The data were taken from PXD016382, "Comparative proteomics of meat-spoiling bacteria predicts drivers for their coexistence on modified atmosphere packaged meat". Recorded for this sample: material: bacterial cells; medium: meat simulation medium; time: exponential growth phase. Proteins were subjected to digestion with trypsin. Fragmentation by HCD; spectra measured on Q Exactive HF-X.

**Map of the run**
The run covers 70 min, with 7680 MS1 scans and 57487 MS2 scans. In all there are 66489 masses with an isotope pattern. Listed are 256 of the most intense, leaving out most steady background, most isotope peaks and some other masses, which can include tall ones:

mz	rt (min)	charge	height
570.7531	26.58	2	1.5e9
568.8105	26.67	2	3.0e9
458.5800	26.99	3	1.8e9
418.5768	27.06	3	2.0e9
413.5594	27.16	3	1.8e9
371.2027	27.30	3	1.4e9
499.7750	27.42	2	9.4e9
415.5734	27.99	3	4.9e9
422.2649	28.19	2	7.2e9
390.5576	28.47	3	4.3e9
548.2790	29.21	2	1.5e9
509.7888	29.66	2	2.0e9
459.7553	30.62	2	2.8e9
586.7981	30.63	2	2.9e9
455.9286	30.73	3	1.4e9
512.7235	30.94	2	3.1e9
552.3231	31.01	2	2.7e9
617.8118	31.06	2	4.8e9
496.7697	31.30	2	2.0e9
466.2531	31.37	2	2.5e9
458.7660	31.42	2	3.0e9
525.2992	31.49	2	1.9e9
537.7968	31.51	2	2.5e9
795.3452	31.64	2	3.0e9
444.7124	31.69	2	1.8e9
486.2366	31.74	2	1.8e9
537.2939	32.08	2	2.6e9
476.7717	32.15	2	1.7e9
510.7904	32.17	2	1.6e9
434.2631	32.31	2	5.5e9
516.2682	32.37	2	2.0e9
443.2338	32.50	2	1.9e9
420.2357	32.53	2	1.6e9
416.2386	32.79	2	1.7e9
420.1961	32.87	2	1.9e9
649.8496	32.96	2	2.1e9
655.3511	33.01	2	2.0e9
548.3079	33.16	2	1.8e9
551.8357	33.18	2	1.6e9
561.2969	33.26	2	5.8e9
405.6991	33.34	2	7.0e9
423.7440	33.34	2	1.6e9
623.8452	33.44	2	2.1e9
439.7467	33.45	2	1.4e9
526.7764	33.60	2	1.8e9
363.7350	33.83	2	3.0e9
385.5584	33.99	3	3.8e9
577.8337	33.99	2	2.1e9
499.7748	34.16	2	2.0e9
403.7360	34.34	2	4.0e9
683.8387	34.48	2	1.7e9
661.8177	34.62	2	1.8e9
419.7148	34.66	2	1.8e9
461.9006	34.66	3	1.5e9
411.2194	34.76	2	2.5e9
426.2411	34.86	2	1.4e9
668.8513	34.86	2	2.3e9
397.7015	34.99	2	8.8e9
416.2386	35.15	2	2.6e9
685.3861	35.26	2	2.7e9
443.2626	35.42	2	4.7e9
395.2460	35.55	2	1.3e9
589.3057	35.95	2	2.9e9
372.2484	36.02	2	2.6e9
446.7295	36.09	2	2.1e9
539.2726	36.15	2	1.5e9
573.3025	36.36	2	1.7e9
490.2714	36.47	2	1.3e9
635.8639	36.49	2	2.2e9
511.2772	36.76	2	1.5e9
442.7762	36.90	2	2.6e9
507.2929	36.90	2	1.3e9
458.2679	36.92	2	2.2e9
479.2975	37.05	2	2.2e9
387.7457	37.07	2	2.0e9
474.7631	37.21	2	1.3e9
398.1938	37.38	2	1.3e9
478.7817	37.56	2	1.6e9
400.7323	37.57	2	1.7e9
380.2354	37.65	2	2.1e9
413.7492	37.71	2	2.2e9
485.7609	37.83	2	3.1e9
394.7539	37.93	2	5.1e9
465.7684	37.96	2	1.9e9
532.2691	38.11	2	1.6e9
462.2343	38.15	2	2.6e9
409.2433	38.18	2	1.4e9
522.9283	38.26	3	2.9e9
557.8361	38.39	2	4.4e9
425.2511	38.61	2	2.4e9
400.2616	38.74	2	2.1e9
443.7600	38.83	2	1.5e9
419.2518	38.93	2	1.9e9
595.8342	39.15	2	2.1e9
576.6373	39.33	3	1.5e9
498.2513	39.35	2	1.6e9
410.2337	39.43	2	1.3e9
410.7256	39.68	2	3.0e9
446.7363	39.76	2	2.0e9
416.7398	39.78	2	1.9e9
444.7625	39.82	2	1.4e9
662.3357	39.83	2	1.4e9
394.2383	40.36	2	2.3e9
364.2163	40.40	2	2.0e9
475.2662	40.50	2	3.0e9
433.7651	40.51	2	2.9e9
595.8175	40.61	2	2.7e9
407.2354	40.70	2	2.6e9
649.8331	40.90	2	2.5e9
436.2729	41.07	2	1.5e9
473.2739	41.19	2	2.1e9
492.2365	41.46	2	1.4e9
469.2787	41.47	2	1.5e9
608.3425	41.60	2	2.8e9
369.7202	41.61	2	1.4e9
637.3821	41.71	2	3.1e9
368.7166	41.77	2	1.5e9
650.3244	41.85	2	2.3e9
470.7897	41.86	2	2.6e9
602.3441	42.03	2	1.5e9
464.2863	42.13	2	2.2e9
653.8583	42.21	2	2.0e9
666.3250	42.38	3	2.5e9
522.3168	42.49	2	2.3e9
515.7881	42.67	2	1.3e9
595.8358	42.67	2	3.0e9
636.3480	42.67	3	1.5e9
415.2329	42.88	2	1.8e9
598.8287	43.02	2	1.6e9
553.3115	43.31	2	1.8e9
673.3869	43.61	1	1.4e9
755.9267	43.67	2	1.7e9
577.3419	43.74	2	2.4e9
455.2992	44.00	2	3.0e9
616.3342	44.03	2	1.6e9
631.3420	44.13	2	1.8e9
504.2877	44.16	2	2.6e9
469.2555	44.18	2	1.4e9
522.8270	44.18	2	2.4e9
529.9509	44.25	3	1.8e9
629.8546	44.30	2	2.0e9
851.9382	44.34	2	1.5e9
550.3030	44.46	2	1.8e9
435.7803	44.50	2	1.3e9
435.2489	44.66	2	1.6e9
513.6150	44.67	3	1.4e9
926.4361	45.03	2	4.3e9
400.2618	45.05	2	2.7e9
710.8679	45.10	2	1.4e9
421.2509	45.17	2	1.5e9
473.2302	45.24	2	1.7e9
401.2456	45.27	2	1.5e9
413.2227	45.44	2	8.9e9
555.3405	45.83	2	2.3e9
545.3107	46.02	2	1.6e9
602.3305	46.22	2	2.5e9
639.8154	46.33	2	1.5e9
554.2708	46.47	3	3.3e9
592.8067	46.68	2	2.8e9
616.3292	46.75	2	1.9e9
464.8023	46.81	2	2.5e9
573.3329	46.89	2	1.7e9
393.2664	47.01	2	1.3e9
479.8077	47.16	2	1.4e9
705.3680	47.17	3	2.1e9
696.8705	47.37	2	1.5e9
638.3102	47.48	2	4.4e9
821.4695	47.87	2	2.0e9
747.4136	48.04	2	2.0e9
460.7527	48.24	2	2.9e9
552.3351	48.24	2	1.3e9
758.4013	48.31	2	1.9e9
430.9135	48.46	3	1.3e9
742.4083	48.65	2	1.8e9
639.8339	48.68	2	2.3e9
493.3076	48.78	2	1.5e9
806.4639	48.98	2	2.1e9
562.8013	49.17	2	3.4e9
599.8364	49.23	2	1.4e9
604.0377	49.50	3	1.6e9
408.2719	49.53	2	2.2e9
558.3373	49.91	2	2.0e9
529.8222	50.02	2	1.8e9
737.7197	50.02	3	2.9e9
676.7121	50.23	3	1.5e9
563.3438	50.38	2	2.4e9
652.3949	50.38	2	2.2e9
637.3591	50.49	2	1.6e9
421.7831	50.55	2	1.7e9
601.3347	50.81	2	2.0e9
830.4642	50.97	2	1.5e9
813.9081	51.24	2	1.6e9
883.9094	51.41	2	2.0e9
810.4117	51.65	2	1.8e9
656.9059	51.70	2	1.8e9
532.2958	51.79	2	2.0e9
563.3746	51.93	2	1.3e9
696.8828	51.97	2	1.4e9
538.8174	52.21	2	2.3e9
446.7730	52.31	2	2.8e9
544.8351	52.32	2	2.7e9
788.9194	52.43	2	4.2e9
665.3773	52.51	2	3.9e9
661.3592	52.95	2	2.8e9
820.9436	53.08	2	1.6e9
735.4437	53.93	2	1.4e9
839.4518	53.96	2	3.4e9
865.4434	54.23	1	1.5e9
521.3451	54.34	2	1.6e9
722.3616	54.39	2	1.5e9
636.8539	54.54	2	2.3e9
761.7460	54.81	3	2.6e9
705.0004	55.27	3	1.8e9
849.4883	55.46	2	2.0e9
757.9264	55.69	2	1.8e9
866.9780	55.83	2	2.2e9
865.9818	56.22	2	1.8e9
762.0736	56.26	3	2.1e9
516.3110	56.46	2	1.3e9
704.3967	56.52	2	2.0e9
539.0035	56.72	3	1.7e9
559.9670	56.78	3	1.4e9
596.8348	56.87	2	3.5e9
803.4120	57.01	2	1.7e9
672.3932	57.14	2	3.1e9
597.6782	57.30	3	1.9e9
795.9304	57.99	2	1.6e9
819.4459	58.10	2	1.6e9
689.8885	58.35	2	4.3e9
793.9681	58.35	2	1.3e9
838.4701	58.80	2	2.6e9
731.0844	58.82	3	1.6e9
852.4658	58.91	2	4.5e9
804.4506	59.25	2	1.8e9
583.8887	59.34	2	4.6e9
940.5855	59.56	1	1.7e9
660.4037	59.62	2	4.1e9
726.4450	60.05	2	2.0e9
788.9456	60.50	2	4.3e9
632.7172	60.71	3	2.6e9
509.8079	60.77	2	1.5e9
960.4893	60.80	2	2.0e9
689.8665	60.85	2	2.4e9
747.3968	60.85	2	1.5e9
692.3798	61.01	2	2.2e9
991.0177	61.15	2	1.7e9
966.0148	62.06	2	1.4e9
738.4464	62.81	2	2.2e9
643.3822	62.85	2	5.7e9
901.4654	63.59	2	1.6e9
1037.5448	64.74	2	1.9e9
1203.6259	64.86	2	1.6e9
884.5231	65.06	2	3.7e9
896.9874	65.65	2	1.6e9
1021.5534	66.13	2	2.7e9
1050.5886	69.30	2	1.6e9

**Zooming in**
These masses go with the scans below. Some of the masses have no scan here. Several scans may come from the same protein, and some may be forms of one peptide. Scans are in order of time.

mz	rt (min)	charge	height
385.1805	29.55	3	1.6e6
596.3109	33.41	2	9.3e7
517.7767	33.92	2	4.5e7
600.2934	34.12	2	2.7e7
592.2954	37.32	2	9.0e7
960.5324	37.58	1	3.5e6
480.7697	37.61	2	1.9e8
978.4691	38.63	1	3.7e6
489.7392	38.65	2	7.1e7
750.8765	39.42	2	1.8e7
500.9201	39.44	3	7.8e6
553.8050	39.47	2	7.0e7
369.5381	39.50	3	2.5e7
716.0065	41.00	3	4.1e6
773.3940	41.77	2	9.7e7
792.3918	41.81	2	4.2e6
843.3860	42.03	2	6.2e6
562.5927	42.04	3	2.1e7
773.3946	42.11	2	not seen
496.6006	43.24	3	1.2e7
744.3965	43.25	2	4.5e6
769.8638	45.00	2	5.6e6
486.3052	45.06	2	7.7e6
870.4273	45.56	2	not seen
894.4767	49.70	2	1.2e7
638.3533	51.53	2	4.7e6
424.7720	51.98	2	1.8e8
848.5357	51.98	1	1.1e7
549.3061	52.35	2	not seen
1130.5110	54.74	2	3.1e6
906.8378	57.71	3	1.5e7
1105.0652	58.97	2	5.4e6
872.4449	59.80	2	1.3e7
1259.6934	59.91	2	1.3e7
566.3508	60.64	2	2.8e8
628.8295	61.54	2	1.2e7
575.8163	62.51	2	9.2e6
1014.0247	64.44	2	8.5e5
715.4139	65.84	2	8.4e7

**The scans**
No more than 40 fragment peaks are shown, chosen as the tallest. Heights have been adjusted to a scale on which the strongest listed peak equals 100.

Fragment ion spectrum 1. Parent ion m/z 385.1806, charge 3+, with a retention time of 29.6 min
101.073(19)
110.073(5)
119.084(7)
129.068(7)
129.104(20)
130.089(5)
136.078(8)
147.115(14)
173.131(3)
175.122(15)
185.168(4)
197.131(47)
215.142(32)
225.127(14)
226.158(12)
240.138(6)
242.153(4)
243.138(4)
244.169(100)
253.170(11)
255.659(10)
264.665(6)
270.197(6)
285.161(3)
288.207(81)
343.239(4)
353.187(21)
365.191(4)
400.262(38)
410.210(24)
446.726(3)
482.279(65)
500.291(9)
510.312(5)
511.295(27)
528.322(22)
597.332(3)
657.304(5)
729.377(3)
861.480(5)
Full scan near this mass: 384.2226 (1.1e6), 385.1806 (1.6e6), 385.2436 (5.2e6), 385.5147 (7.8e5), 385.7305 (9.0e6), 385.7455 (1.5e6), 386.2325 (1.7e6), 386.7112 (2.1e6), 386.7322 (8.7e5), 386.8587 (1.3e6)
Call: TC(cam)YSNHFPK - firm, 98%
Protein: Cytosine-specific methyltransferase (sau3AIM, A0A2X0R2F6)
Peaks accounted for: 147.115 y1, 244.169 y2, 729.377 y6, 365.191 y6^2, 446.726 y7^2, 129.104 y1-H2O, 130.089 y1-NH3, 226.158 y2-H2O, 110.073 imm. H, 136.078 imm. Y

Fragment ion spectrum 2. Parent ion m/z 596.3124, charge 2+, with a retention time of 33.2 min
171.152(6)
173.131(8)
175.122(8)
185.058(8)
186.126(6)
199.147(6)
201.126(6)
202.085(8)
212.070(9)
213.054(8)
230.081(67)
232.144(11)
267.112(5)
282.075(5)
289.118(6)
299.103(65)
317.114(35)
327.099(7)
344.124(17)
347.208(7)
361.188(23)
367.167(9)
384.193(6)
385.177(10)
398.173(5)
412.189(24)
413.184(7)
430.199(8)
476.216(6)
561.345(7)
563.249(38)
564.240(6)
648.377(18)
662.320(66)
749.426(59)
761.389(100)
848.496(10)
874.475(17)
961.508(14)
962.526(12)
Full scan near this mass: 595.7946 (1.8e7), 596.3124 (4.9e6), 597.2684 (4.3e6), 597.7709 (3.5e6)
Call: DNNVTSTIATR - firm, 99%
Protein: Pyruvate carboxylase (CNY62_02285, A0A1D2LTM3)
Peaks accounted for: 175.122 y1, 347.208 y3, 561.345 y5, 648.377 y6, 749.426 y7, 848.496 y8, 230.081 b2, 344.124 b3, 212.070 b2-H2O, 213.054 b2-NH3, 327.099 b3-NH3, 202.085 a2
Probable second peptide in the scan: DNSIVVSDEGR, 2+, precursor 595.80. Ions: 232.144 y2, 317.114 b3, 361.188 y3, 430.199 b4, 476.216 y4, 563.249 y5, 662.320 y6, 761.389 y7, 874.475 y8, 961.508 y9

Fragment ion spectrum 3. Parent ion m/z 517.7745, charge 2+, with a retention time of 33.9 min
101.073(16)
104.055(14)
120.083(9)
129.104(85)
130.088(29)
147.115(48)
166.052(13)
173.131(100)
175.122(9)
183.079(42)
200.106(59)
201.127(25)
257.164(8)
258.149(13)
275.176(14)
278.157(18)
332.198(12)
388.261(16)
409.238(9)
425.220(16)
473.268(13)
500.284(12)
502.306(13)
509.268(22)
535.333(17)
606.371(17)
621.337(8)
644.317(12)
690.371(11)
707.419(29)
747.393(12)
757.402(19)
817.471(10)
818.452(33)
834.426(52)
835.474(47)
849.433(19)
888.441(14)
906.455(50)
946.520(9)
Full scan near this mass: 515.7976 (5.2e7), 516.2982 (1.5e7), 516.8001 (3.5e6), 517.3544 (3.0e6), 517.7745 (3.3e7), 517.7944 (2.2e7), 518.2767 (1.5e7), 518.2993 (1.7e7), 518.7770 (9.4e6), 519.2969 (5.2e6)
Call: SLSGGMGIGQK - tentative, 40% or SLSGGMGIQGK - speculative, 35%
Peaks accounted for (best match): 147.115 y1, 275.176 y2, 332.198 y3, 502.306 y5, 690.371 y7, 747.393 y8, 834.426 y9, 201.127 b2, 888.441 b10, 129.104 y1-H2O, 130.088 y1-NH3, 257.164 y2-H2O, 258.149 y2-NH3, 173.131 a2, 509.268 precursor-NH3^2, 101.073 imm. Q, 104.055 imm. M

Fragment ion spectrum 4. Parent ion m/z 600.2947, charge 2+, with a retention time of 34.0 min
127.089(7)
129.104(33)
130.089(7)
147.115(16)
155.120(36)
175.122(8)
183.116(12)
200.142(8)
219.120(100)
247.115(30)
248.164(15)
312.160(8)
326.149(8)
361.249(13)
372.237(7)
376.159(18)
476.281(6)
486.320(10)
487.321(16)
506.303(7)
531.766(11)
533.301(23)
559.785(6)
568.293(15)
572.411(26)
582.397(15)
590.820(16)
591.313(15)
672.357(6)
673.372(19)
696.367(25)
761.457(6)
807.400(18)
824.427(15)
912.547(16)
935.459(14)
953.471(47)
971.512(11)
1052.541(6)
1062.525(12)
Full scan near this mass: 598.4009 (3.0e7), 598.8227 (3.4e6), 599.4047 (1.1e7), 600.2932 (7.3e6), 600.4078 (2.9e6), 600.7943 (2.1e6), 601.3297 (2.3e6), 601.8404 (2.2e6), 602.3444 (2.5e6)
Call: M(ox)VEQYGDLTK - firm, 99%
Protein: Pyruvate carboxylase (CNY62_02285, A0A1D2LTM3)
Peaks accounted for: 147.115 y1, 248.164 y2, 361.249 y3, 476.281 y4, 533.301 y5, 696.367 y6, 824.427 y7, 953.471 y8, 1052.541 y9, 247.115 b2, 376.159 b3, 129.104 y1-H2O, 130.089 y1-NH3, 807.400 y7-NH3, 935.459 y8-H2O, 183.116 b2-CH4SO, 312.160 b3-CH4SO, 219.120 a2, 568.293 precursor-CH4SO^2

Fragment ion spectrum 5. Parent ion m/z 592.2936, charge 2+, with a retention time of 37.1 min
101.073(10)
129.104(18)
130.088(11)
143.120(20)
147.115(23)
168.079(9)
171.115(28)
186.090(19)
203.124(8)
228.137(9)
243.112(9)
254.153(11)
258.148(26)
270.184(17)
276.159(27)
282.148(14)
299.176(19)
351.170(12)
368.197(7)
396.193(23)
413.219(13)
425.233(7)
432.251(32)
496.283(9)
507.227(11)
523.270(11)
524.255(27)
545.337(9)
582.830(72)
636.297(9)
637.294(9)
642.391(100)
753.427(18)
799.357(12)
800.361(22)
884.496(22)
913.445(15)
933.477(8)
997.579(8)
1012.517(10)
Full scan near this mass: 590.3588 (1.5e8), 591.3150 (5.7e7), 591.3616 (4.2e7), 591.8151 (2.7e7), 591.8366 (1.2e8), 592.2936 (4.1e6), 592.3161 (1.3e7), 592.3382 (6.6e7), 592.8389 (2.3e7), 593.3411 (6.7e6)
Call: MVEQYGDLTK - tentative, 60%
Protein: Pyruvate carboxylase (CNY62_02285, A0A1D2LTM3), if the peptide is right
Peaks accounted for: 147.115 y1, 130.088 y1-NH3, 258.148 y5-H2O^2, 203.124 a2

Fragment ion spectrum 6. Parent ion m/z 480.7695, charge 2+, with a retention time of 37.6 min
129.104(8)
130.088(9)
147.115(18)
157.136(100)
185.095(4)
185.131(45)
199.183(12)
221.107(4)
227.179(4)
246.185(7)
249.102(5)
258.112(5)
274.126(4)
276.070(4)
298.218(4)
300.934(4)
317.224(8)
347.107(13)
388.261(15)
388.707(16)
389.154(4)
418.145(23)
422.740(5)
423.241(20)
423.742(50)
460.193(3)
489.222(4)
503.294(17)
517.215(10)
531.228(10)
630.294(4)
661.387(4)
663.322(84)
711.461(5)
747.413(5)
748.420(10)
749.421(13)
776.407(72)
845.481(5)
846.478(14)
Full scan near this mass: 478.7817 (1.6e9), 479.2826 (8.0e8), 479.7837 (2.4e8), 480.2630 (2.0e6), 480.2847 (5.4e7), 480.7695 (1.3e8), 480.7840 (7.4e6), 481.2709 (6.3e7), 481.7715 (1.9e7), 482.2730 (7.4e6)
Call: ALIC(cam)DAAVK - firm, 99%
Protein: Pyruvate carboxylase (CNY62_02285, A0A1D2LTM3)
Peaks accounted for: 147.115 y1, 246.185 y2, 317.224 y3, 388.261 y4, 503.294 y5, 663.322 y6, 776.407 y7, 388.707 y7^2, 185.131 b2, 298.218 b3, 129.104 y1-H2O, 130.088 y1-NH3, 157.136 a2, 199.183 LI-CO internal, 227.179 LI internal, 258.112 DAA internal, 274.126 IC(cam) internal, 276.070 C(cam)D internal, 347.107 C(cam)DA internal, 389.154 IC(cam)D internal, 418.145 C(cam)DAA internal, 460.193 IC(cam)DA internal

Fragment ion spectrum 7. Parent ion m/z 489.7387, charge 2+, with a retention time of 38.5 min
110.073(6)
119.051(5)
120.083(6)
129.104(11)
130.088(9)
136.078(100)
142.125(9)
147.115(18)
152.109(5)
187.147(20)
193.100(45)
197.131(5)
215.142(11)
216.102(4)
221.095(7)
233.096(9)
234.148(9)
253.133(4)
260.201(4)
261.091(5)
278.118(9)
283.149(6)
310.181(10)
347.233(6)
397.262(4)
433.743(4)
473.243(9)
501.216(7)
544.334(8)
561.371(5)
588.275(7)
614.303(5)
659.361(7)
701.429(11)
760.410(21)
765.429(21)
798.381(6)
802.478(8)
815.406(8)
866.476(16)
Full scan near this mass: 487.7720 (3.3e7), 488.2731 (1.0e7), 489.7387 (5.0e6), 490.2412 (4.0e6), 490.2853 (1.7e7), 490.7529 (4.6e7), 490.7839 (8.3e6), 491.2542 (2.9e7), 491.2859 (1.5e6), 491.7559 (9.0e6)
Call: YNIDYYK - firm, 99%
Protein: Pyruvate carboxylase (CNY62_02285, A0A1D2LTM3)
Peaks accounted for: 147.115 y1, 310.181 y2, 473.243 y3, 588.275 y4, 815.406 y6, 278.118 b2, 129.104 y1-H2O, 130.088 y1-NH3, 798.381 y6-NH3, 261.091 b2-NH3, 136.078 imm. Y
Probable second peptide in the scan: LTGM(ox)TLLSK, 2+, precursor 490.29. Ions: 215.142 b2, 234.148 y2, 347.233 y3, 561.371 y5, 765.429 y7, 866.476 y8

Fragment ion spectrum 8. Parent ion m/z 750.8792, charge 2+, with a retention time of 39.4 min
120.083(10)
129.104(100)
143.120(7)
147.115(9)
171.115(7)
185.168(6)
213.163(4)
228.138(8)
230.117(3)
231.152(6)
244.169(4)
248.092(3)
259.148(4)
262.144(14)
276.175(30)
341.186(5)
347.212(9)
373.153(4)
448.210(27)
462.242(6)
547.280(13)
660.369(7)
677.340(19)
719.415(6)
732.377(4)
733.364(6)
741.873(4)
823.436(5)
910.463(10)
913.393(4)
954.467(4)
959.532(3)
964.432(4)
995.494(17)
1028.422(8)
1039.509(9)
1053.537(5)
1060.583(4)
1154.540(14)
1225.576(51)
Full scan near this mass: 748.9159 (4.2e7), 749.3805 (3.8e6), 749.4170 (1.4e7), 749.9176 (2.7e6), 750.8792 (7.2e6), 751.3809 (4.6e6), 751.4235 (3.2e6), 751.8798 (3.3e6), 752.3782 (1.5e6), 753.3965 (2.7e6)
Call: FKADESYLVGEDK - firm, 99%
Protein: Pyruvate carboxylase (CNY62_02285, A0A1D2LTM3)
Peaks accounted for: 147.115 y1, 262.144 y2, 448.210 y4, 547.280 y5, 660.369 y6, 823.436 y7, 910.463 y8, 1039.509 y9, 1154.540 y10, 1225.576 y11, 677.340 y12^2, 276.175 b2, 347.212 b3, 462.242 b4, 954.467 b8, 1053.537 b9, 129.104 y1-H2O, 259.148 b2-NH3, 741.873 precursor-H2O^2, 185.168 LV-CO internal, 213.163 LV internal, 120.083 imm. F

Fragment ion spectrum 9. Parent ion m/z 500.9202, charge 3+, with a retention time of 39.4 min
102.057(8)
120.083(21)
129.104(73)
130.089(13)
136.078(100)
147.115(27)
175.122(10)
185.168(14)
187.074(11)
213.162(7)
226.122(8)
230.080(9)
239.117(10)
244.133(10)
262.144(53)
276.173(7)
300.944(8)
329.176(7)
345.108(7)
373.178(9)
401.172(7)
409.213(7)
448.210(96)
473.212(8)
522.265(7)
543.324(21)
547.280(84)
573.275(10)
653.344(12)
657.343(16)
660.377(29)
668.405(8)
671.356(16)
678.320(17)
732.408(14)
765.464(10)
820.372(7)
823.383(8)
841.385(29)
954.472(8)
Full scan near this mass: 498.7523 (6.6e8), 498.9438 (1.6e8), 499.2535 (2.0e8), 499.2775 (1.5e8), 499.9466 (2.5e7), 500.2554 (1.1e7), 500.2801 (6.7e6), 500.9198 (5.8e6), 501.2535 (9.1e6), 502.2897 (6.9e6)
Same neutral mass as scan 8, at another charge and at about the same time. Recurring here: that scan's b2, b8, y1, y2, y4 and y5.
Call: FKADESYLVGEDK - firm, 99%
Protein: Pyruvate carboxylase (CNY62_02285, A0A1D2LTM3)
Peaks accounted for: 147.115 y1, 262.144 y2, 448.210 y4, 547.280 y5, 276.173 b2, 678.320 b6, 841.385 b7, 954.472 b8, 129.104 y1-H2O, 130.089 y1-NH3, 244.133 y2-H2O, 373.178 y3-H2O, 573.275 b5-H2O, 185.168 LV-CO internal, 187.074 AD internal, 213.162 LV internal, 401.172 VGED internal, 102.057 imm. E, 120.083 imm. F, 136.078 imm. Y

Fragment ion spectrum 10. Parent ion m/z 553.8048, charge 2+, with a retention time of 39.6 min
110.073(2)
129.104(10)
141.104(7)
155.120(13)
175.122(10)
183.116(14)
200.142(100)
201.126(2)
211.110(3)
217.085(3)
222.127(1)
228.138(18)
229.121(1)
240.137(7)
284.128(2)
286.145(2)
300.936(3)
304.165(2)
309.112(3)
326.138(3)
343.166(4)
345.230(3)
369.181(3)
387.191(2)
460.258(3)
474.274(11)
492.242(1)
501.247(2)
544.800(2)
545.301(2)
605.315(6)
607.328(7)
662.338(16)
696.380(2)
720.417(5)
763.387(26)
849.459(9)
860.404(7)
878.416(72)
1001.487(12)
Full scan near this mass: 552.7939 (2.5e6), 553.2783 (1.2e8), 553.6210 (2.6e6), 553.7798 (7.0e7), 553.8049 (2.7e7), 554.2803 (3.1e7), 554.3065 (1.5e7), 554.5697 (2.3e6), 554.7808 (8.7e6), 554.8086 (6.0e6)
Call: EKELFDAVR - good, 90%
Protein: Pyruvate carboxylase (CNY62_02285, A0A1D2LTM3)
Peaks accounted for: 175.122 y1, 345.230 y3, 460.258 y4, 607.328 y5, 304.165 y5^2, 720.417 y6, 849.459 y7, 387.191 b3, 240.137 b2-H2O, 369.181 b3-H2O, 544.800 precursor-H2O^2, 545.301 precursor-H2O^2 isotope

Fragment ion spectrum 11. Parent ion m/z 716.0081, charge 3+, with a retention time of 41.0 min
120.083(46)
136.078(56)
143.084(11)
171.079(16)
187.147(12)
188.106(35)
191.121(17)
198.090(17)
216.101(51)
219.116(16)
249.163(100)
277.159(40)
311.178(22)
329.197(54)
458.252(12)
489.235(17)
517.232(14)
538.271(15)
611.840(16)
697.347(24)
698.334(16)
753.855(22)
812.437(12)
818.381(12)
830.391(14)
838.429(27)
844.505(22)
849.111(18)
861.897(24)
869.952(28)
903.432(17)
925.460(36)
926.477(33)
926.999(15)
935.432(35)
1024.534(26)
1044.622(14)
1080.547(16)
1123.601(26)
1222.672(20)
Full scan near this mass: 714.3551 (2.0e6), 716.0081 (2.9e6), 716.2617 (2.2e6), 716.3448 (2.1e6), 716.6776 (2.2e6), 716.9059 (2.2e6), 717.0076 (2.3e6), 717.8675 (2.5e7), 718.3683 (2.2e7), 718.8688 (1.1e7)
Call: YIFSEGGM(ox)SETDDLQKPGR - good, 90%
Protein: Cytosine-specific methyltransferase (sau3AIM, A0A2X0R2F6)
Peaks accounted for: 329.197 y3, 753.855 y14^2, 818.381 y15^2, 861.897 y16^2, 935.432 y17^2, 277.159 b2, 903.432 y17-CH4SO^2, 249.163 a2, 120.083 imm. F, 136.078 imm. Y

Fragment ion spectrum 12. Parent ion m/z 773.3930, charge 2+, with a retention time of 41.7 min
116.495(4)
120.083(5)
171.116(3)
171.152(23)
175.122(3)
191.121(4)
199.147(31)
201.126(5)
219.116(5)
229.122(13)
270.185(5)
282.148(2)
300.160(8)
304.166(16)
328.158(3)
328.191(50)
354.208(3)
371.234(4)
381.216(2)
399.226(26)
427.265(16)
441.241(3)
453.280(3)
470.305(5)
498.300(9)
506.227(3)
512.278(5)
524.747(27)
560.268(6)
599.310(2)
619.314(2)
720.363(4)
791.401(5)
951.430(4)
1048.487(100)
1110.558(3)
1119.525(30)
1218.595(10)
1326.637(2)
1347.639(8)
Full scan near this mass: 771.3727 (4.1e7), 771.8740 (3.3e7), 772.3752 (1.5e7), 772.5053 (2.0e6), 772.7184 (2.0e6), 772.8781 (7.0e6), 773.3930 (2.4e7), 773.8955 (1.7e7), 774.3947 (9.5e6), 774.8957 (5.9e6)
Call: VVEVAPC(cam)ATLSDER - firm, 99%
Protein: Pyruvate carboxylase (CNY62_02285, A0A1D2LTM3)
Peaks accounted for: 175.122 y1, 304.166 y2, 506.227 y4, 619.314 y5, 720.363 y6, 791.401 y7, 951.430 y8, 1048.487 y9, 524.747 y9^2, 1119.525 y10, 560.268 y10^2, 1218.595 y11, 1347.639 y12, 199.147 b2, 328.191 b3, 427.265 b4, 498.300 b5, 171.152 a2, 470.305 a5, 171.116 VA internal, 201.126 LS internal, 229.122 VE internal, 282.148 EVA-H2O internal, 300.160 EVA internal, 399.226 VEVA internal

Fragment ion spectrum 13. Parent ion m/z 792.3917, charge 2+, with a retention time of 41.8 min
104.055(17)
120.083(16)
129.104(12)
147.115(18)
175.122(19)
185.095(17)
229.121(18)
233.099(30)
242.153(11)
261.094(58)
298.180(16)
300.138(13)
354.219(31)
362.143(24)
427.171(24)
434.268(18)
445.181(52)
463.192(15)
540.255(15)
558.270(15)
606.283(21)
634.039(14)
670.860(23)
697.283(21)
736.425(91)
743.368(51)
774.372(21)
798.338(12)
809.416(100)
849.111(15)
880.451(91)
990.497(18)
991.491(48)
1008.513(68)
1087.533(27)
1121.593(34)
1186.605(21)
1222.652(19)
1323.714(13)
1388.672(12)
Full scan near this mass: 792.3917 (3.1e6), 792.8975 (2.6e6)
Call: METTIQAPYDSTVK - good, 90%
Protein: Pyruvate carboxylase (CNY62_02285, A0A1D2LTM3)
Peaks accounted for: 147.115 y1, 434.268 y4, 809.416 y7, 880.451 y8, 1008.513 y9, 1121.593 y10, 1222.652 y11, 261.094 b2, 362.143 b3, 463.192 b4, 129.104 y1-H2O, 990.497 y9-H2O, 991.491 y9-NH3, 445.181 b4-H2O, 558.270 b5-H2O, 233.099 a2, 242.153 IQ internal, 104.055 imm. M

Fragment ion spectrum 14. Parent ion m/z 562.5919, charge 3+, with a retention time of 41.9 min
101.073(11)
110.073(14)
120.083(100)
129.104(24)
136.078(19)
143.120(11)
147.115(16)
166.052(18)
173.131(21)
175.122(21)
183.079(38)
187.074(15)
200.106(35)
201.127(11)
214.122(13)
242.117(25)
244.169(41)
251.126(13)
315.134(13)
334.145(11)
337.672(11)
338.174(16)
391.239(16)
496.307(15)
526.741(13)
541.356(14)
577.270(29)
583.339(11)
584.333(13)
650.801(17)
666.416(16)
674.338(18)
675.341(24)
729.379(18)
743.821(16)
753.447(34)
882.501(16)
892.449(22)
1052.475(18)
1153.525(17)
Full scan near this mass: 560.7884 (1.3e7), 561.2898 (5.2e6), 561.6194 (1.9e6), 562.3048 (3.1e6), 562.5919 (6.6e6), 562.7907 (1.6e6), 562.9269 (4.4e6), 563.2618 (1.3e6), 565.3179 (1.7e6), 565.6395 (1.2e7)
Compared with scan 1, the neutral mass is about 532.23 Da heavier. Shared peaks include scan 1's y1, y2 and y6.
Call: AQDAFTC(cam)YSNHFPK - firm, 99%
Protein: Cytosine-specific methyltransferase (sau3AIM, A0A2X0R2F6)
Peaks accounted for: 147.115 y1, 244.169 y2, 391.239 y3, 729.379 y6, 892.449 y7, 1052.475 y8, 526.741 y8^2, 1153.525 y9, 577.270 y9^2, 650.801 y10^2, 200.106 b2, 315.134 b3, 129.104 y1-H2O, 183.079 b2-NH3, 187.074 DA internal, 334.145 DAF internal, 101.073 imm. Q, 110.073 imm. H, 120.083 imm. F, 136.078 imm. Y

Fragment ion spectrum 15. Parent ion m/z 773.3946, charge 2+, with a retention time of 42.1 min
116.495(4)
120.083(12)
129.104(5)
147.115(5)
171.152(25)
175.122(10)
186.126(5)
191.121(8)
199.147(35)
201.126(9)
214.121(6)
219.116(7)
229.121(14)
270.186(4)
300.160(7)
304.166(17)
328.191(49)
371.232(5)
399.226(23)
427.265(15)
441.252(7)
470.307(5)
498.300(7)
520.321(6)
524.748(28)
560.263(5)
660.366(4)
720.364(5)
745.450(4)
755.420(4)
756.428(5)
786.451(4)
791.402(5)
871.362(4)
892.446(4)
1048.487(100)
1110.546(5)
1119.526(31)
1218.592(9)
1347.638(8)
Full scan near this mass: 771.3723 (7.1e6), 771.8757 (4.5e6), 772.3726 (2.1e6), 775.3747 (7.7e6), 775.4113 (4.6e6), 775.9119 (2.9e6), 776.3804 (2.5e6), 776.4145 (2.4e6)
The same precursor as scan 12 and at about the same time. Recurring here: scan 12's y6, y7, y9, y9^2, y10, y10^2, y11 and y12.
Call: VVEVAPC(cam)ATLSDER - firm, 99%
Protein: Pyruvate carboxylase (CNY62_02285, A0A1D2LTM3)
Peaks accounted for: 175.122 y1, 304.166 y2, 720.364 y6, 791.402 y7, 1048.487 y9, 524.748 y9^2, 1119.526 y10, 560.263 y10^2, 1218.592 y11, 1347.638 y12, 199.147 b2, 328.191 b3, 427.265 b4, 498.300 b5, 171.152 a2, 470.307 a5, 201.126 LS internal, 229.121 VE internal, 300.160 EVA internal

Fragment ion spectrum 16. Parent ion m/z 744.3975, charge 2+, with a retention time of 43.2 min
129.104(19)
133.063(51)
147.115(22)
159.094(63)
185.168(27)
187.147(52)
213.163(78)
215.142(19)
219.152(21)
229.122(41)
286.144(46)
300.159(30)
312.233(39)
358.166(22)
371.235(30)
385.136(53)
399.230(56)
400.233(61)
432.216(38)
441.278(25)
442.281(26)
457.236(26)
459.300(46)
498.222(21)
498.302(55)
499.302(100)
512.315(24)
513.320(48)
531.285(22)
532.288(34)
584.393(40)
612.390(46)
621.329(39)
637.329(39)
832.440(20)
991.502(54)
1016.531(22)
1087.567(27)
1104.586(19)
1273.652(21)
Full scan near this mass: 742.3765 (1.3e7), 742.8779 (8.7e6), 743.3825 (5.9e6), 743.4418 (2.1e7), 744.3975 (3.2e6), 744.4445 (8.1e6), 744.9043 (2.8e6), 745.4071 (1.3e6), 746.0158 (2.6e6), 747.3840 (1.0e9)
Call: TLWANQWEPSKK - good, 90%
Protein: Cytosine-specific methyltransferase (sau3AIM, A0A2X0R2F6)
Peaks accounted for: 147.115 y1, 459.300 y4, 1016.531 y8, 1087.567 y9, 1273.652 y10, 637.329 y10^2, 215.142 b2, 129.104 y1-H2O, 187.147 a2, 159.094 imm. W

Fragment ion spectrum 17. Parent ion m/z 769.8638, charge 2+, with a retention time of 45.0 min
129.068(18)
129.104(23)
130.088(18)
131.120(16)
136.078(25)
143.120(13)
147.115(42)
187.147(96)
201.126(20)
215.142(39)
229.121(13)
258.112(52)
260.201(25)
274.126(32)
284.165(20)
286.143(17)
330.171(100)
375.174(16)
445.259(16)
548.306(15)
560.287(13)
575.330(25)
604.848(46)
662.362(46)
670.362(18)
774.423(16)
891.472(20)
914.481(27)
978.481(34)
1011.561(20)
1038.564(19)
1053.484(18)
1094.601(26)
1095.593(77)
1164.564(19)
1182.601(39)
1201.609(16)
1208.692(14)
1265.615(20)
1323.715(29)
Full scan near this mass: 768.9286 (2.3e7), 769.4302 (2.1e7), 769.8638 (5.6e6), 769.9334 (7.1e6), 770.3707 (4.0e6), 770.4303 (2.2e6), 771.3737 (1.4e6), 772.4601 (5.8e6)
Call: IC(cam)TWGM(ox)TLDQAAR - good, 90%
Protein: Pyruvate carboxylase (CNY62_02285, A0A1D2LTM3)
Peaks accounted for: 445.259 y4, 560.287 y5, 774.423 y7, 978.481 y9, 1164.564 y10, 1265.615 y11, 274.126 b2, 375.174 b3, 914.481 y9-CH4SO, 1201.609 y11-CH4SO
Probable second peptide in the scan: AGEVSGFTTNPSLMK, 2+, precursor 769.89. Ions: 129.068 b2, 147.115 y1, 258.112 b3, 575.330 y5, 891.472 y8, 1182.601 y11

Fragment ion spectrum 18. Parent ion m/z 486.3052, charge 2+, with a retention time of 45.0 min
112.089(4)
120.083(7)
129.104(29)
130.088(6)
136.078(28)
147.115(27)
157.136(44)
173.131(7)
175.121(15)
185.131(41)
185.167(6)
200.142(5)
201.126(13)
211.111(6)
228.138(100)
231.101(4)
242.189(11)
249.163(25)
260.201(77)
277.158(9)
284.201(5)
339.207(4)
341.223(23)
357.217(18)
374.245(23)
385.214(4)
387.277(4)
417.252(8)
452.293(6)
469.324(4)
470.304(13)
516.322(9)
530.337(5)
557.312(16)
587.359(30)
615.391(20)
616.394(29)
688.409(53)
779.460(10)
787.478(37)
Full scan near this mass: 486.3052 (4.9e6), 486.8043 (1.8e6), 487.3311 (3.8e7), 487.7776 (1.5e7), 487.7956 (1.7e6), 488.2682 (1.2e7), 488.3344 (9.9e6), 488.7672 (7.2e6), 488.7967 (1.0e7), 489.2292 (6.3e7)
Call: ALVTGIIER - firm, 99%
Protein: Cytosine-specific methyltransferase (sau3AIM, A0A2X0R2F6)
Peaks accounted for: 175.121 y1, 417.252 y3, 530.337 y4, 587.359 y5, 688.409 y6, 787.478 y7, 185.131 b2, 284.201 b3, 157.136 a2, 112.089 imm. R-NH3

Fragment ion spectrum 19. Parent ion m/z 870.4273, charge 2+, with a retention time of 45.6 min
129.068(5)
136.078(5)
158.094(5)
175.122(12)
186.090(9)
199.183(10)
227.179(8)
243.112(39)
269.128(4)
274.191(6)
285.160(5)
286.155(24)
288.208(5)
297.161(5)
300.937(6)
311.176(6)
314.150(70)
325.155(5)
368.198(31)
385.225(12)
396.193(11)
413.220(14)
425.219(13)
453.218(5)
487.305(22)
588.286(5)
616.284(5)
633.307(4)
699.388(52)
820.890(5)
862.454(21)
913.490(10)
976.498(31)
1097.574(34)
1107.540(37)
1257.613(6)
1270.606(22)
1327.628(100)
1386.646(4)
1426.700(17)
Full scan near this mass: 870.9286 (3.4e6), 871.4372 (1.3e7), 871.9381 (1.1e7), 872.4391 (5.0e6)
Call: GANAVGYMNYPDNVVR - firm, 99%
Protein: Pyruvate carboxylase (CNY62_02285, A0A1D2LTM3)
Peaks accounted for: 175.122 y1, 274.191 y2, 487.305 y4, 699.388 y6, 862.454 y7, 976.498 y8, 1107.540 y9, 1270.606 y10, 1327.628 y11, 1426.700 y12, 129.068 b2, 243.112 b3, 314.150 b4, 413.220 b5, 633.307 b7, 158.094 y1-NH3, 396.193 b5-NH3, 453.218 b6-NH3, 616.284 b7-NH3, 286.155 a4, 385.225 a5, 186.090 AN internal, 285.160 NAV internal, 136.078 imm. Y

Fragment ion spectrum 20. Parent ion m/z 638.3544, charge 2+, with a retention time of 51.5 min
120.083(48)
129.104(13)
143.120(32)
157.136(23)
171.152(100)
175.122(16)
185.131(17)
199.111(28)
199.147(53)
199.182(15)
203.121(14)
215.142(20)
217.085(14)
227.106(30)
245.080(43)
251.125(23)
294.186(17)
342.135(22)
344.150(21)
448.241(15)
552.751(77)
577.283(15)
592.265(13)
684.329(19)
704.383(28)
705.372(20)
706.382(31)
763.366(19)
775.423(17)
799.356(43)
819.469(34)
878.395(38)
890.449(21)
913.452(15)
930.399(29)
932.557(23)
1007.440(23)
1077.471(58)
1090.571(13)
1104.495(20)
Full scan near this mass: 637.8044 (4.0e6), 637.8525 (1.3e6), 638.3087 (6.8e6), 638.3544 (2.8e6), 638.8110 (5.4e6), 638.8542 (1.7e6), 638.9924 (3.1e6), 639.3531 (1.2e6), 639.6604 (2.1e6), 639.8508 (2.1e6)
Call: N(deam)EVLLTDTTLR - firm, 98%
Protein: Pyruvate carboxylase (CNY62_02285, A0A1D2LTM3)
Peaks accounted for: 175.122 y1, 706.382 y6, 819.469 y7, 932.557 y8, 245.080 b2, 344.150 b3, 217.085 a2

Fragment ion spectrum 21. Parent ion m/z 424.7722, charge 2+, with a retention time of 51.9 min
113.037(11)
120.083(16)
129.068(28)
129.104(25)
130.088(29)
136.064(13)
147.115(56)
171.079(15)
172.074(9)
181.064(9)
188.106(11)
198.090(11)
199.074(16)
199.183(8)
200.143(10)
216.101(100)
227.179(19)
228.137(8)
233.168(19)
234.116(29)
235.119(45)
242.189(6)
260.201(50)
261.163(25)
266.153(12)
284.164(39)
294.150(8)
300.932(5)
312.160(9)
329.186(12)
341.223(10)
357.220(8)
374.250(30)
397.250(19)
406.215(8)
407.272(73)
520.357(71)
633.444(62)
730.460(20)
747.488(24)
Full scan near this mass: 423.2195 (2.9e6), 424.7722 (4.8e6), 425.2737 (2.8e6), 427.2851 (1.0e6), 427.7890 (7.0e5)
Call: TNILFLK - firm, 99%
Protein: Pyruvate carboxylase (CNY62_02285, A0A1D2LTM3)
Peaks accounted for: 147.115 y1, 260.201 y2, 407.272 y3, 520.357 y4, 633.444 y5, 747.488 y6, 374.250 y6^2, 216.101 b2, 329.186 b3, 129.104 y1-H2O, 130.088 y1-NH3, 242.189 y2-H2O, 730.460 y6-NH3, 198.090 b2-H2O, 199.074 b2-NH3, 312.160 b3-NH3, 188.106 a2, 199.183 IL-CO internal, 200.143 NI-CO internal, 227.179 IL internal, 228.137 NI internal, 233.168 LF-CO internal, 261.163 LF internal, 341.223 NIL internal, 120.083 imm. F

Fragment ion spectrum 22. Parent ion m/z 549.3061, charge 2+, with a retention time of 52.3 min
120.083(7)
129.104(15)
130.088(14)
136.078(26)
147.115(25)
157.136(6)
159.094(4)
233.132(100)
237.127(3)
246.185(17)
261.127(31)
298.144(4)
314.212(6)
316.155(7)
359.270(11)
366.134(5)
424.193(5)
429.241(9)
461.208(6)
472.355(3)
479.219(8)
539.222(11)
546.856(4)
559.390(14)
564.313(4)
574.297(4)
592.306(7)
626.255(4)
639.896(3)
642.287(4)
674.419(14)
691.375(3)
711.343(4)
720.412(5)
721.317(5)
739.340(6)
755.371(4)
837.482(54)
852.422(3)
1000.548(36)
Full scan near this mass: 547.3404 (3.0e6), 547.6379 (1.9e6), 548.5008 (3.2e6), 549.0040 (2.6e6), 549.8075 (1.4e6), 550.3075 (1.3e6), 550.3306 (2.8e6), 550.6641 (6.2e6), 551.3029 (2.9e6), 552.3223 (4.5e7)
Call: PYYDSLLVK - firm, 99%
Protein: Pyruvate carboxylase (CNY62_02285, A0A1D2LTM3)
Peaks accounted for: 147.115 y1, 246.185 y2, 359.270 y3, 472.355 y4, 559.390 y5, 674.419 y6, 837.482 y7, 1000.548 y8, 261.127 b2, 424.193 b3, 539.222 b4, 626.255 b5, 739.340 b6, 852.422 b7, 129.104 y1-H2O, 130.088 y1-NH3, 233.132 a2, 711.343 a6, 298.144 DSL-H2O internal, 314.212 SLL internal, 316.155 DSL internal, 366.134 YDS internal, 429.241 DSLL internal, 479.219 YDSL internal, 136.078 imm. Y

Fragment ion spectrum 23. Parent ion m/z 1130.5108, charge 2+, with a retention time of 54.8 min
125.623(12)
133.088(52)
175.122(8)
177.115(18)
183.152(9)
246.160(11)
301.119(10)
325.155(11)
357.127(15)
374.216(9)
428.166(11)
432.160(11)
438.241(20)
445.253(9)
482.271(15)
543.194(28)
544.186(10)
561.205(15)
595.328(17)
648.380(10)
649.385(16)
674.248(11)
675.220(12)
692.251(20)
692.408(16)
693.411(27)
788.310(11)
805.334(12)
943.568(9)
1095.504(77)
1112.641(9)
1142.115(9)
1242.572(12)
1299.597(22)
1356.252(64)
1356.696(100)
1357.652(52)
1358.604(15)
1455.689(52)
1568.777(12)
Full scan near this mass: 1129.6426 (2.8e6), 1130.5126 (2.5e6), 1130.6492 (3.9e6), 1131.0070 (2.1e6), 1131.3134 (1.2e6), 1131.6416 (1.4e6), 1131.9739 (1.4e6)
Call: EMNADMIVGGFPC(cam)QDYSVAR - good, 90%
Protein: Cytosine-specific methyltransferase (sau3AIM, A0A2X0R2F6)
Peaks accounted for: 175.122 y1, 246.160 y2, 595.328 y5, 1095.504 y9, 1242.572 y10, 1299.597 y11, 1455.689 y13, 1568.777 y14, 561.205 b5, 692.251 b6, 805.334 b7, 357.127 b3-H2O, 428.166 b4-H2O, 543.194 b5-H2O, 675.220 b6-NH3, 788.310 b7-NH3, 301.119 NAD internal, 432.160 MNAD internal

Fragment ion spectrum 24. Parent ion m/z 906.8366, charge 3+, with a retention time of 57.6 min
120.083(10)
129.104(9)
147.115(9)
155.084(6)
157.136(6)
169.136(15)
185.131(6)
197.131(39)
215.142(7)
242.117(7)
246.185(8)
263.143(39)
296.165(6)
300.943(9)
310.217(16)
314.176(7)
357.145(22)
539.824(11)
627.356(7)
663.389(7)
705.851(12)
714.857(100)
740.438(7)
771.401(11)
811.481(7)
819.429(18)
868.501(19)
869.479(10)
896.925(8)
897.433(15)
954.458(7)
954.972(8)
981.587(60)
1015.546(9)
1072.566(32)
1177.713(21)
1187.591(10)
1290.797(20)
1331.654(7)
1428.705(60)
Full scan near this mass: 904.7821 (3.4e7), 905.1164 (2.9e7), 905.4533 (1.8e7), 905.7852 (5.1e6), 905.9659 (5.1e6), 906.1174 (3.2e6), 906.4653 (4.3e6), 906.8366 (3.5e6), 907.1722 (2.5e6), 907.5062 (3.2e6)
Call: AKEQAVLAGIPVIPGSN(deam)GPVSDLEEVK - firm, 98%
Protein: Pyruvate carboxylase (CNY62_02285, A0A1D2LTM3)
Peaks accounted for: 147.115 y1, 246.185 y2, 819.429 y7, 1015.546 y9, 1072.566 y10, 1187.591 y11, 1331.654 y13, 1428.705 y14, 714.857 y14^2, 771.401 y15^2, 627.356 b6, 740.438 b7, 811.481 b8, 868.501 b9, 981.587 b10, 539.824 b11^2, 1177.713 b12, 1290.797 b13, 129.104 y1-H2O, 705.851 y14-H2O^2, 155.084 PG internal, 157.136 LA-CO internal, 169.136 PV-CO internal, 185.131 LA internal, 197.131 PV internal, 242.117 PGS internal, 310.217 IPV internal, 357.145 PGSN(deam) internal

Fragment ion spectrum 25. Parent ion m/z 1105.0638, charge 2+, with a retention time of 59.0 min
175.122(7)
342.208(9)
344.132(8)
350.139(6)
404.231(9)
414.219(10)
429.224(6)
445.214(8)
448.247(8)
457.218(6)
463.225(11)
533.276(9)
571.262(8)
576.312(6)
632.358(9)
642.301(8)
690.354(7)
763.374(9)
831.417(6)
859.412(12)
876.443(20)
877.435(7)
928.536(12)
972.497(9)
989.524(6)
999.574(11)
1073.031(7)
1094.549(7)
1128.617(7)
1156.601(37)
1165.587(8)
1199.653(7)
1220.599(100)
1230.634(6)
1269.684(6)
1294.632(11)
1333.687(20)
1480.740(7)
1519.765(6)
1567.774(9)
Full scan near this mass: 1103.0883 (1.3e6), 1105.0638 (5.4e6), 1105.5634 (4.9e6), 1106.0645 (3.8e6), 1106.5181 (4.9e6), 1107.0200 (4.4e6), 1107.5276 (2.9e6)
Call: IFDSLNWIPNM(ox)ETAIEATK - good, 90%
Protein: Pyruvate carboxylase (CNY62_02285, A0A1D2LTM3)
Peaks accounted for: 448.247 y4, 1220.599 y11, 1333.687 y12, 1519.765 y13, 463.225 b4, 576.312 b5, 690.354 b6, 876.443 b7, 989.524 b8, 1156.601 y11-CH4SO, 1269.684 y12-CH4SO, 445.214 b4-H2O, 859.412 b7-NH3, 972.497 b8-NH3, 350.139 FDS internal, 414.219 LNW internal
Probable second peptide in the scan: MPDLNASSVEAAM(ox)LMVEGTAR, 2+, precursor 1105.04. Ions: 175.122 y1, 344.132 b3, 404.231 y4, 457.218 b4, 533.276 y5, 571.262 b5, 642.301 b6, 1094.549 y10, 1165.587 y11, 1294.632 y12, 1480.740 y14, 1567.774 y15

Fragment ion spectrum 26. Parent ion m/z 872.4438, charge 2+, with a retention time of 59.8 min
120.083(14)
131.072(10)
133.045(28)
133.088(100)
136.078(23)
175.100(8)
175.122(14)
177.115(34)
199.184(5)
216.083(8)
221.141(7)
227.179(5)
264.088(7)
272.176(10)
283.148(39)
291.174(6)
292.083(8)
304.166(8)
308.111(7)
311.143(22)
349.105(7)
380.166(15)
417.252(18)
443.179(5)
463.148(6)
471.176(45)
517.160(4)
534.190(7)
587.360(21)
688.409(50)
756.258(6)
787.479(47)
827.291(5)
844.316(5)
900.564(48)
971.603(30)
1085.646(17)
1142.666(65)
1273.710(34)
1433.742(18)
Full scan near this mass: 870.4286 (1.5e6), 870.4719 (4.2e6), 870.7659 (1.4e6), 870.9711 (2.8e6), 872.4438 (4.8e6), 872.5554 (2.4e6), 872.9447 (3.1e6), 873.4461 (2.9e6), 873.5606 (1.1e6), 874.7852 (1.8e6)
Compared with scan 18, the neutral mass is about 772.28 Da heavier. Recurring here: that scan's y1, y3, y5, y6 and y7.
Call: YFC(cam)MGNALVTGIIER - firm, 99%
Protein: Cytosine-specific methyltransferase (sau3AIM, A0A2X0R2F6)
Peaks accounted for: 175.122 y1, 304.166 y2, 417.252 y3, 587.360 y5, 688.409 y6, 787.479 y7, 900.564 y8, 971.603 y9, 1085.646 y10, 1142.666 y11, 1273.710 y12, 1433.742 y13, 311.143 b2, 471.176 b3, 844.316 b7, 756.258 b6-NH3, 827.291 b7-NH3, 283.148 a2, 443.179 a3, 199.184 II-CO internal, 227.179 II internal, 264.088 C(cam)M-CO internal, 292.083 C(cam)M internal, 308.111 FC(cam) internal, 349.105 C(cam)MG internal, 463.148 C(cam)MGN internal, 120.083 imm. F, 133.045 imm. C(cam), 136.078 imm. Y

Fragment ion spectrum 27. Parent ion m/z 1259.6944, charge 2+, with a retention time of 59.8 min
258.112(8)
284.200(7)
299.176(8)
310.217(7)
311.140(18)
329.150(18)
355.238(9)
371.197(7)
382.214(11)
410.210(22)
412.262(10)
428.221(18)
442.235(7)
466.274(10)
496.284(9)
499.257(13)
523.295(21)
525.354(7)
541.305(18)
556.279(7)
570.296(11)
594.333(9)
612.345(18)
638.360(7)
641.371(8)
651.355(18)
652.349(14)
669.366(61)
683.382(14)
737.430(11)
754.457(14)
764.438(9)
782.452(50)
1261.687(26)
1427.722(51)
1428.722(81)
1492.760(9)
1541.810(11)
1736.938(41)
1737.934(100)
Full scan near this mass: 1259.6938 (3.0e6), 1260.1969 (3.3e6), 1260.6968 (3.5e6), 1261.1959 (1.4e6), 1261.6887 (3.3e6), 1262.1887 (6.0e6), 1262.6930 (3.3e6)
Call: EQAVLAGIPVIPGSNGPVSDLEEVK - good, 90%
Protein: Pyruvate carboxylase (CNY62_02285, A0A1D2LTM3)
Peaks accounted for: 1427.722 y14, 1736.938 y17, 258.112 b2, 329.150 b3, 428.221 b4, 541.305 b5, 612.345 b6, 669.366 b7, 782.452 b8, 311.140 b3-H2O, 410.210 b4-H2O, 523.295 b5-H2O, 594.333 b6-H2O, 651.355 b7-H2O, 764.438 b8-H2O, 641.371 a7, 754.457 a8, 284.200 AVL internal, 299.176 QAV internal, 310.217 IPV internal, 355.238 AVLA internal, 412.262 QAVL internal, 1428.722 y14 isotope

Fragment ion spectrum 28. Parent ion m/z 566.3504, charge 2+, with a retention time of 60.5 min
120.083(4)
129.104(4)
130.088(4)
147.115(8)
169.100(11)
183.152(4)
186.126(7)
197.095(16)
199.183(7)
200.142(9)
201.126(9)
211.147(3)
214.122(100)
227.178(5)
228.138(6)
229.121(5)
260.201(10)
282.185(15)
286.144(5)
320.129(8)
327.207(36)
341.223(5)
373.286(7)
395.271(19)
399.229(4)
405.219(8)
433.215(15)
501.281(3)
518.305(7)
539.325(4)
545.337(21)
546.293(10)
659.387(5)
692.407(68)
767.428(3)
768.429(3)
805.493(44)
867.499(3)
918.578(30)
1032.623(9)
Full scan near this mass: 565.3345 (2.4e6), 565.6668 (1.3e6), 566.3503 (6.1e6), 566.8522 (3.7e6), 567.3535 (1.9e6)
Call: VNLLFGDIIK - firm, 99%
Protein: Pyruvate carboxylase (CNY62_02285, A0A1D2LTM3)
Peaks accounted for: 147.115 y1, 260.201 y2, 373.286 y3, 545.337 y5, 692.407 y6, 805.493 y7, 918.578 y8, 1032.623 y9, 214.122 b2, 327.207 b3, 129.104 y1-H2O, 130.088 y1-NH3, 197.095 b2-NH3, 186.126 a2, 199.183 LL-CO internal, 200.142 NL-CO internal, 201.126 DI-CO internal, 227.178 LL internal, 228.138 NL internal, 229.121 DI internal, 286.144 GDI internal, 320.129 FGD internal, 341.223 NLL internal, 399.229 GDII internal, 433.215 LFGD internal, 120.083 imm. F

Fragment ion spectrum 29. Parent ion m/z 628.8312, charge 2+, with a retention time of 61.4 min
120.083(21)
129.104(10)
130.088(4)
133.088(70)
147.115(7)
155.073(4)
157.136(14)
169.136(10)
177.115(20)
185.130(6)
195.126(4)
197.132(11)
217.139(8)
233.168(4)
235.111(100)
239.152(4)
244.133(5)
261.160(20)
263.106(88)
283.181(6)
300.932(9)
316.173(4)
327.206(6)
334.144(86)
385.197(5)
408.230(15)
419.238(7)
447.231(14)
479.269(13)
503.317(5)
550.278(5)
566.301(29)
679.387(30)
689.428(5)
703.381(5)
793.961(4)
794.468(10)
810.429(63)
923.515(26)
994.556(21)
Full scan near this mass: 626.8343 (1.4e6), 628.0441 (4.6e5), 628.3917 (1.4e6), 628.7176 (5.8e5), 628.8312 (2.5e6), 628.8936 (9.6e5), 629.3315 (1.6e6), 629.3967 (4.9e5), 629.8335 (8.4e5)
Call: DFAIMLSAFNK - firm, 99%
Protein: Cytosine-specific methyltransferase (sau3AIM, A0A2X0R2F6)
Peaks accounted for: 147.115 y1, 261.160 y2, 408.230 y3, 479.269 y4, 566.301 y5, 679.387 y6, 810.429 y7, 923.515 y8, 994.556 y9, 263.106 b2, 334.144 b3, 447.231 b4, 129.104 y1-H2O, 130.088 y1-NH3, 244.133 y2-NH3, 235.111 a2, 419.238 a4, 157.136 AI-CO internal, 185.130 AI internal, 316.173 AIM internal, 120.083 imm. F

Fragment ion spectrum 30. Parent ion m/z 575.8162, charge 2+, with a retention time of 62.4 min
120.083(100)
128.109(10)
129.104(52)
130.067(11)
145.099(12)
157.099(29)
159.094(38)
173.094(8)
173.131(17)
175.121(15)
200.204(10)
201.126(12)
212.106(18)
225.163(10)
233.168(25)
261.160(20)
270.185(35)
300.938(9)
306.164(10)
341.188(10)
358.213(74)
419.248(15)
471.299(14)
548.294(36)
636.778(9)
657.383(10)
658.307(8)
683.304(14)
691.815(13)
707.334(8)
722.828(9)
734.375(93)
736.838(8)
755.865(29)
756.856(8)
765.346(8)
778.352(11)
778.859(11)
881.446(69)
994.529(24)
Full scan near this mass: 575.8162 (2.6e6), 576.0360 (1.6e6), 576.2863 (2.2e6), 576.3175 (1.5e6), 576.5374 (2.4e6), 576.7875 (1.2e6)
Call: GVLFWEIMR - firm, 99%
Protein: Cytosine-specific methyltransferase (sau3AIM, A0A2X0R2F6)
Peaks accounted for: 175.121 y1, 306.164 y2, 419.248 y3, 548.294 y4, 734.375 y5, 881.446 y6, 994.529 y7, 157.099 b2, 270.185 b3, 129.104 a2, 120.083 imm. F, 159.094 imm. W

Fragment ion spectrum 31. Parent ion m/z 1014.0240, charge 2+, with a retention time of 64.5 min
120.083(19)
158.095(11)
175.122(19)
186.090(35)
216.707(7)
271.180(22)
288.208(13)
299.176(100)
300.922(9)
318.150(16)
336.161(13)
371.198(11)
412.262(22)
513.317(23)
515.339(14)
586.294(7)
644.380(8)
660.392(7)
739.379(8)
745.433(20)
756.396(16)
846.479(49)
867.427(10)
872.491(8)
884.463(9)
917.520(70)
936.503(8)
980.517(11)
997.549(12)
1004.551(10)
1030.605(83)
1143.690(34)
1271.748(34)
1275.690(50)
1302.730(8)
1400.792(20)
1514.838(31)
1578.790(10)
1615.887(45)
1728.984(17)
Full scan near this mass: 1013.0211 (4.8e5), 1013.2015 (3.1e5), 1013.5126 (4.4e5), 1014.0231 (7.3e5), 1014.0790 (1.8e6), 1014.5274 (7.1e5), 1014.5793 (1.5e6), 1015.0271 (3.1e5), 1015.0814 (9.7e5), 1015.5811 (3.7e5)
Call: TSFIDSTPELFEFPQLR - firm, 99%
Protein: Pyruvate carboxylase (CNY62_02285, A0A1D2LTM3)
Peaks accounted for: 175.122 y1, 288.208 y2, 513.317 y4, 660.392 y5, 936.503 y7, 1275.690 y10, 1578.790 y13, 336.161 b3, 158.095 y1-NH3, 271.180 y2-NH3, 318.150 b3-H2O, 120.083 imm. F

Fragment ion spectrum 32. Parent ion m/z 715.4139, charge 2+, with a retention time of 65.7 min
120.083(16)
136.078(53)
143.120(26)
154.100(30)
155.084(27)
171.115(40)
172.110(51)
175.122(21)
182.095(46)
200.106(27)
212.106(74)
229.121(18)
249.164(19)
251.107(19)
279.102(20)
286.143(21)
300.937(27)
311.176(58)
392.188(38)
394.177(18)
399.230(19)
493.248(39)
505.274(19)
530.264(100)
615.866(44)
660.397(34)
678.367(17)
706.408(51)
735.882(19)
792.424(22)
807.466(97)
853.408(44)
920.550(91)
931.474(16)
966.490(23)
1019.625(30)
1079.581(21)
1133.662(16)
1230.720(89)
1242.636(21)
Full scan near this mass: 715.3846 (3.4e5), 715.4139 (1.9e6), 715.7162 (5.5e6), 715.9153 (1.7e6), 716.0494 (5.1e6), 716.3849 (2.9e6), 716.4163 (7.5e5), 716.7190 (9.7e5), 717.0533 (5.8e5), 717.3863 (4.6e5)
Call: QAPNVLFQMLLR - firm, 99%
Protein: Pyruvate carboxylase (CNY62_02285, A0A1D2LTM3)
Peaks accounted for: 175.122 y1, 660.397 y5, 807.466 y6, 920.550 y7, 1019.625 y8, 1133.662 y9, 1230.720 y10, 615.866 y10^2, 200.106 b2, 182.095 b2-H2O, 394.177 b4-NH3, 493.248 b5-NH3, 172.110 a2, 706.408 precursor-H2O^2, 212.106 PN internal, 311.176 PNV internal, 120.083 imm. F
Probable second peptide in the scan: LGLDYLDLYLIHWPGNDK, 3+, precursor 715.72. Ions: 171.115 b2, 399.230 b4, 530.264 y5, 853.408 y7, 966.490 y8, 1079.581 y9

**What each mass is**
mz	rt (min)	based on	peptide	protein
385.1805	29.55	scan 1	TC(cam)YSNHFPK	sau3AIM
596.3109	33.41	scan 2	DNNVTSTIATR	Pyruvate carboxylase (A0A1D2LTM3)
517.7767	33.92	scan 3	SLSGGMGIGQK (only a guess)	-
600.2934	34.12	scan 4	M(ox)VEQYGDLTK	Pyruvate carboxylase (A0A1D2LTM3)
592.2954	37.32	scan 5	MVEQYGDLTK (uncertain)	Pyruvate carboxylase (A0A1D2LTM3), if the peptide is right
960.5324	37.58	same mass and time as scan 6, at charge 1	ALIC(cam)DAAVK	Pyruvate carboxylase (A0A1D2LTM3)
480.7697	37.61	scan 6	ALIC(cam)DAAVK	Pyruvate carboxylase (A0A1D2LTM3)
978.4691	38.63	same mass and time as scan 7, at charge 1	YNIDYYK	Pyruvate carboxylase (A0A1D2LTM3)
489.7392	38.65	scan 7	YNIDYYK	Pyruvate carboxylase (A0A1D2LTM3)
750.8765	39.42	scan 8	FKADESYLVGEDK	Pyruvate carboxylase (A0A1D2LTM3)
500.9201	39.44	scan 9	FKADESYLVGEDK	Pyruvate carboxylase (A0A1D2LTM3)
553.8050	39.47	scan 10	EKELFDAVR	Pyruvate carboxylase (A0A1D2LTM3)
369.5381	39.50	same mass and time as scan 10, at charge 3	EKELFDAVR	Pyruvate carboxylase (A0A1D2LTM3)
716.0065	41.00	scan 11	YIFSEGGM(ox)SETDDLQKPGR	sau3AIM
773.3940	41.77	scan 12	VVEVAPC(cam)ATLSDER	Pyruvate carboxylase (A0A1D2LTM3)
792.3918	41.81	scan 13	METTIQAPYDSTVK	Pyruvate carboxylase (A0A1D2LTM3)
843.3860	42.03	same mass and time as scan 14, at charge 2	AQDAFTC(cam)YSNHFPK	sau3AIM
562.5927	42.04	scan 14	AQDAFTC(cam)YSNHFPK	sau3AIM
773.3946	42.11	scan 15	VVEVAPC(cam)ATLSDER	Pyruvate carboxylase (A0A1D2LTM3)
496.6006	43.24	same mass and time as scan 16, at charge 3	TLWANQWEPSKK	sau3AIM
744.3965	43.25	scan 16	TLWANQWEPSKK	sau3AIM
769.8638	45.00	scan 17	IC(cam)TWGM(ox)TLDQAAR	Pyruvate carboxylase (A0A1D2LTM3)
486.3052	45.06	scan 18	ALVTGIIER	sau3AIM
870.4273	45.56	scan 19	GANAVGYMNYPDNVVR	Pyruvate carboxylase (A0A1D2LTM3)
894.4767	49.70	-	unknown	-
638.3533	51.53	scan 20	N(deam)EVLLTDTTLR	Pyruvate carboxylase (A0A1D2LTM3)
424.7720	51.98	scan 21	TNILFLK	Pyruvate carboxylase (A0A1D2LTM3)
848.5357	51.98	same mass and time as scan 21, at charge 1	TNILFLK	Pyruvate carboxylase (A0A1D2LTM3)
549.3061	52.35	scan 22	PYYDSLLVK	Pyruvate carboxylase (A0A1D2LTM3)
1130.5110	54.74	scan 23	EMNADMIVGGFPC(cam)QDYSVAR	sau3AIM
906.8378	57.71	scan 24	AKEQAVLAGIPVIPGSN(deam)GPVSDLEEVK	Pyruvate carboxylase (A0A1D2LTM3)
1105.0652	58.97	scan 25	IFDSLNWIPNM(ox)ETAIEATK	Pyruvate carboxylase (A0A1D2LTM3)
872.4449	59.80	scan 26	YFC(cam)MGNALVTGIIER	sau3AIM
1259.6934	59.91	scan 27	EQAVLAGIPVIPGSNGPVSDLEEVK	Pyruvate carboxylase (A0A1D2LTM3)
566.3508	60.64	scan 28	VNLLFGDIIK	Pyruvate carboxylase (A0A1D2LTM3)
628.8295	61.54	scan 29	DFAIMLSAFNK	sau3AIM
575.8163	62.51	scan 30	GVLFWEIMR	sau3AIM
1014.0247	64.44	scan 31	TSFIDSTPELFEFPQLR	Pyruvate carboxylase (A0A1D2LTM3)
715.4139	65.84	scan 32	QAPNVLFQMLLR	Pyruvate carboxylase (A0A1D2LTM3)

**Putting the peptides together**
- Scans 1, 11, 14, 16, 18, 23, 26, 29 and 30: 9 peptides of Cytosine-specific methyltransferase (sau3AIM, A0A2X0R2F6). These scans cover residues 32-57, 75-94, 107-115, 144-154, 312-330 and 380-394 of its 404 residues.
- Scans 2, 4, 6, 7, 8, 9, 10, 12, 13, 15, 17, 19, 20, 21, 22, 24, 25, 27, 28, 31 and 32: 19 peptides of Pyruvate carboxylase (CNY62_02285, A0A1D2LTM3). These scans cover residues 45-57, 122-148, 241-254, 256-264, 389-410, 426-432, 447-463, 488-496, 530-540, 602-629, 645-663, 687-693, 863-872, 989-998, 1057-1067 and 1111-1124 of its 1144 residues. Scan 5 may belong here too.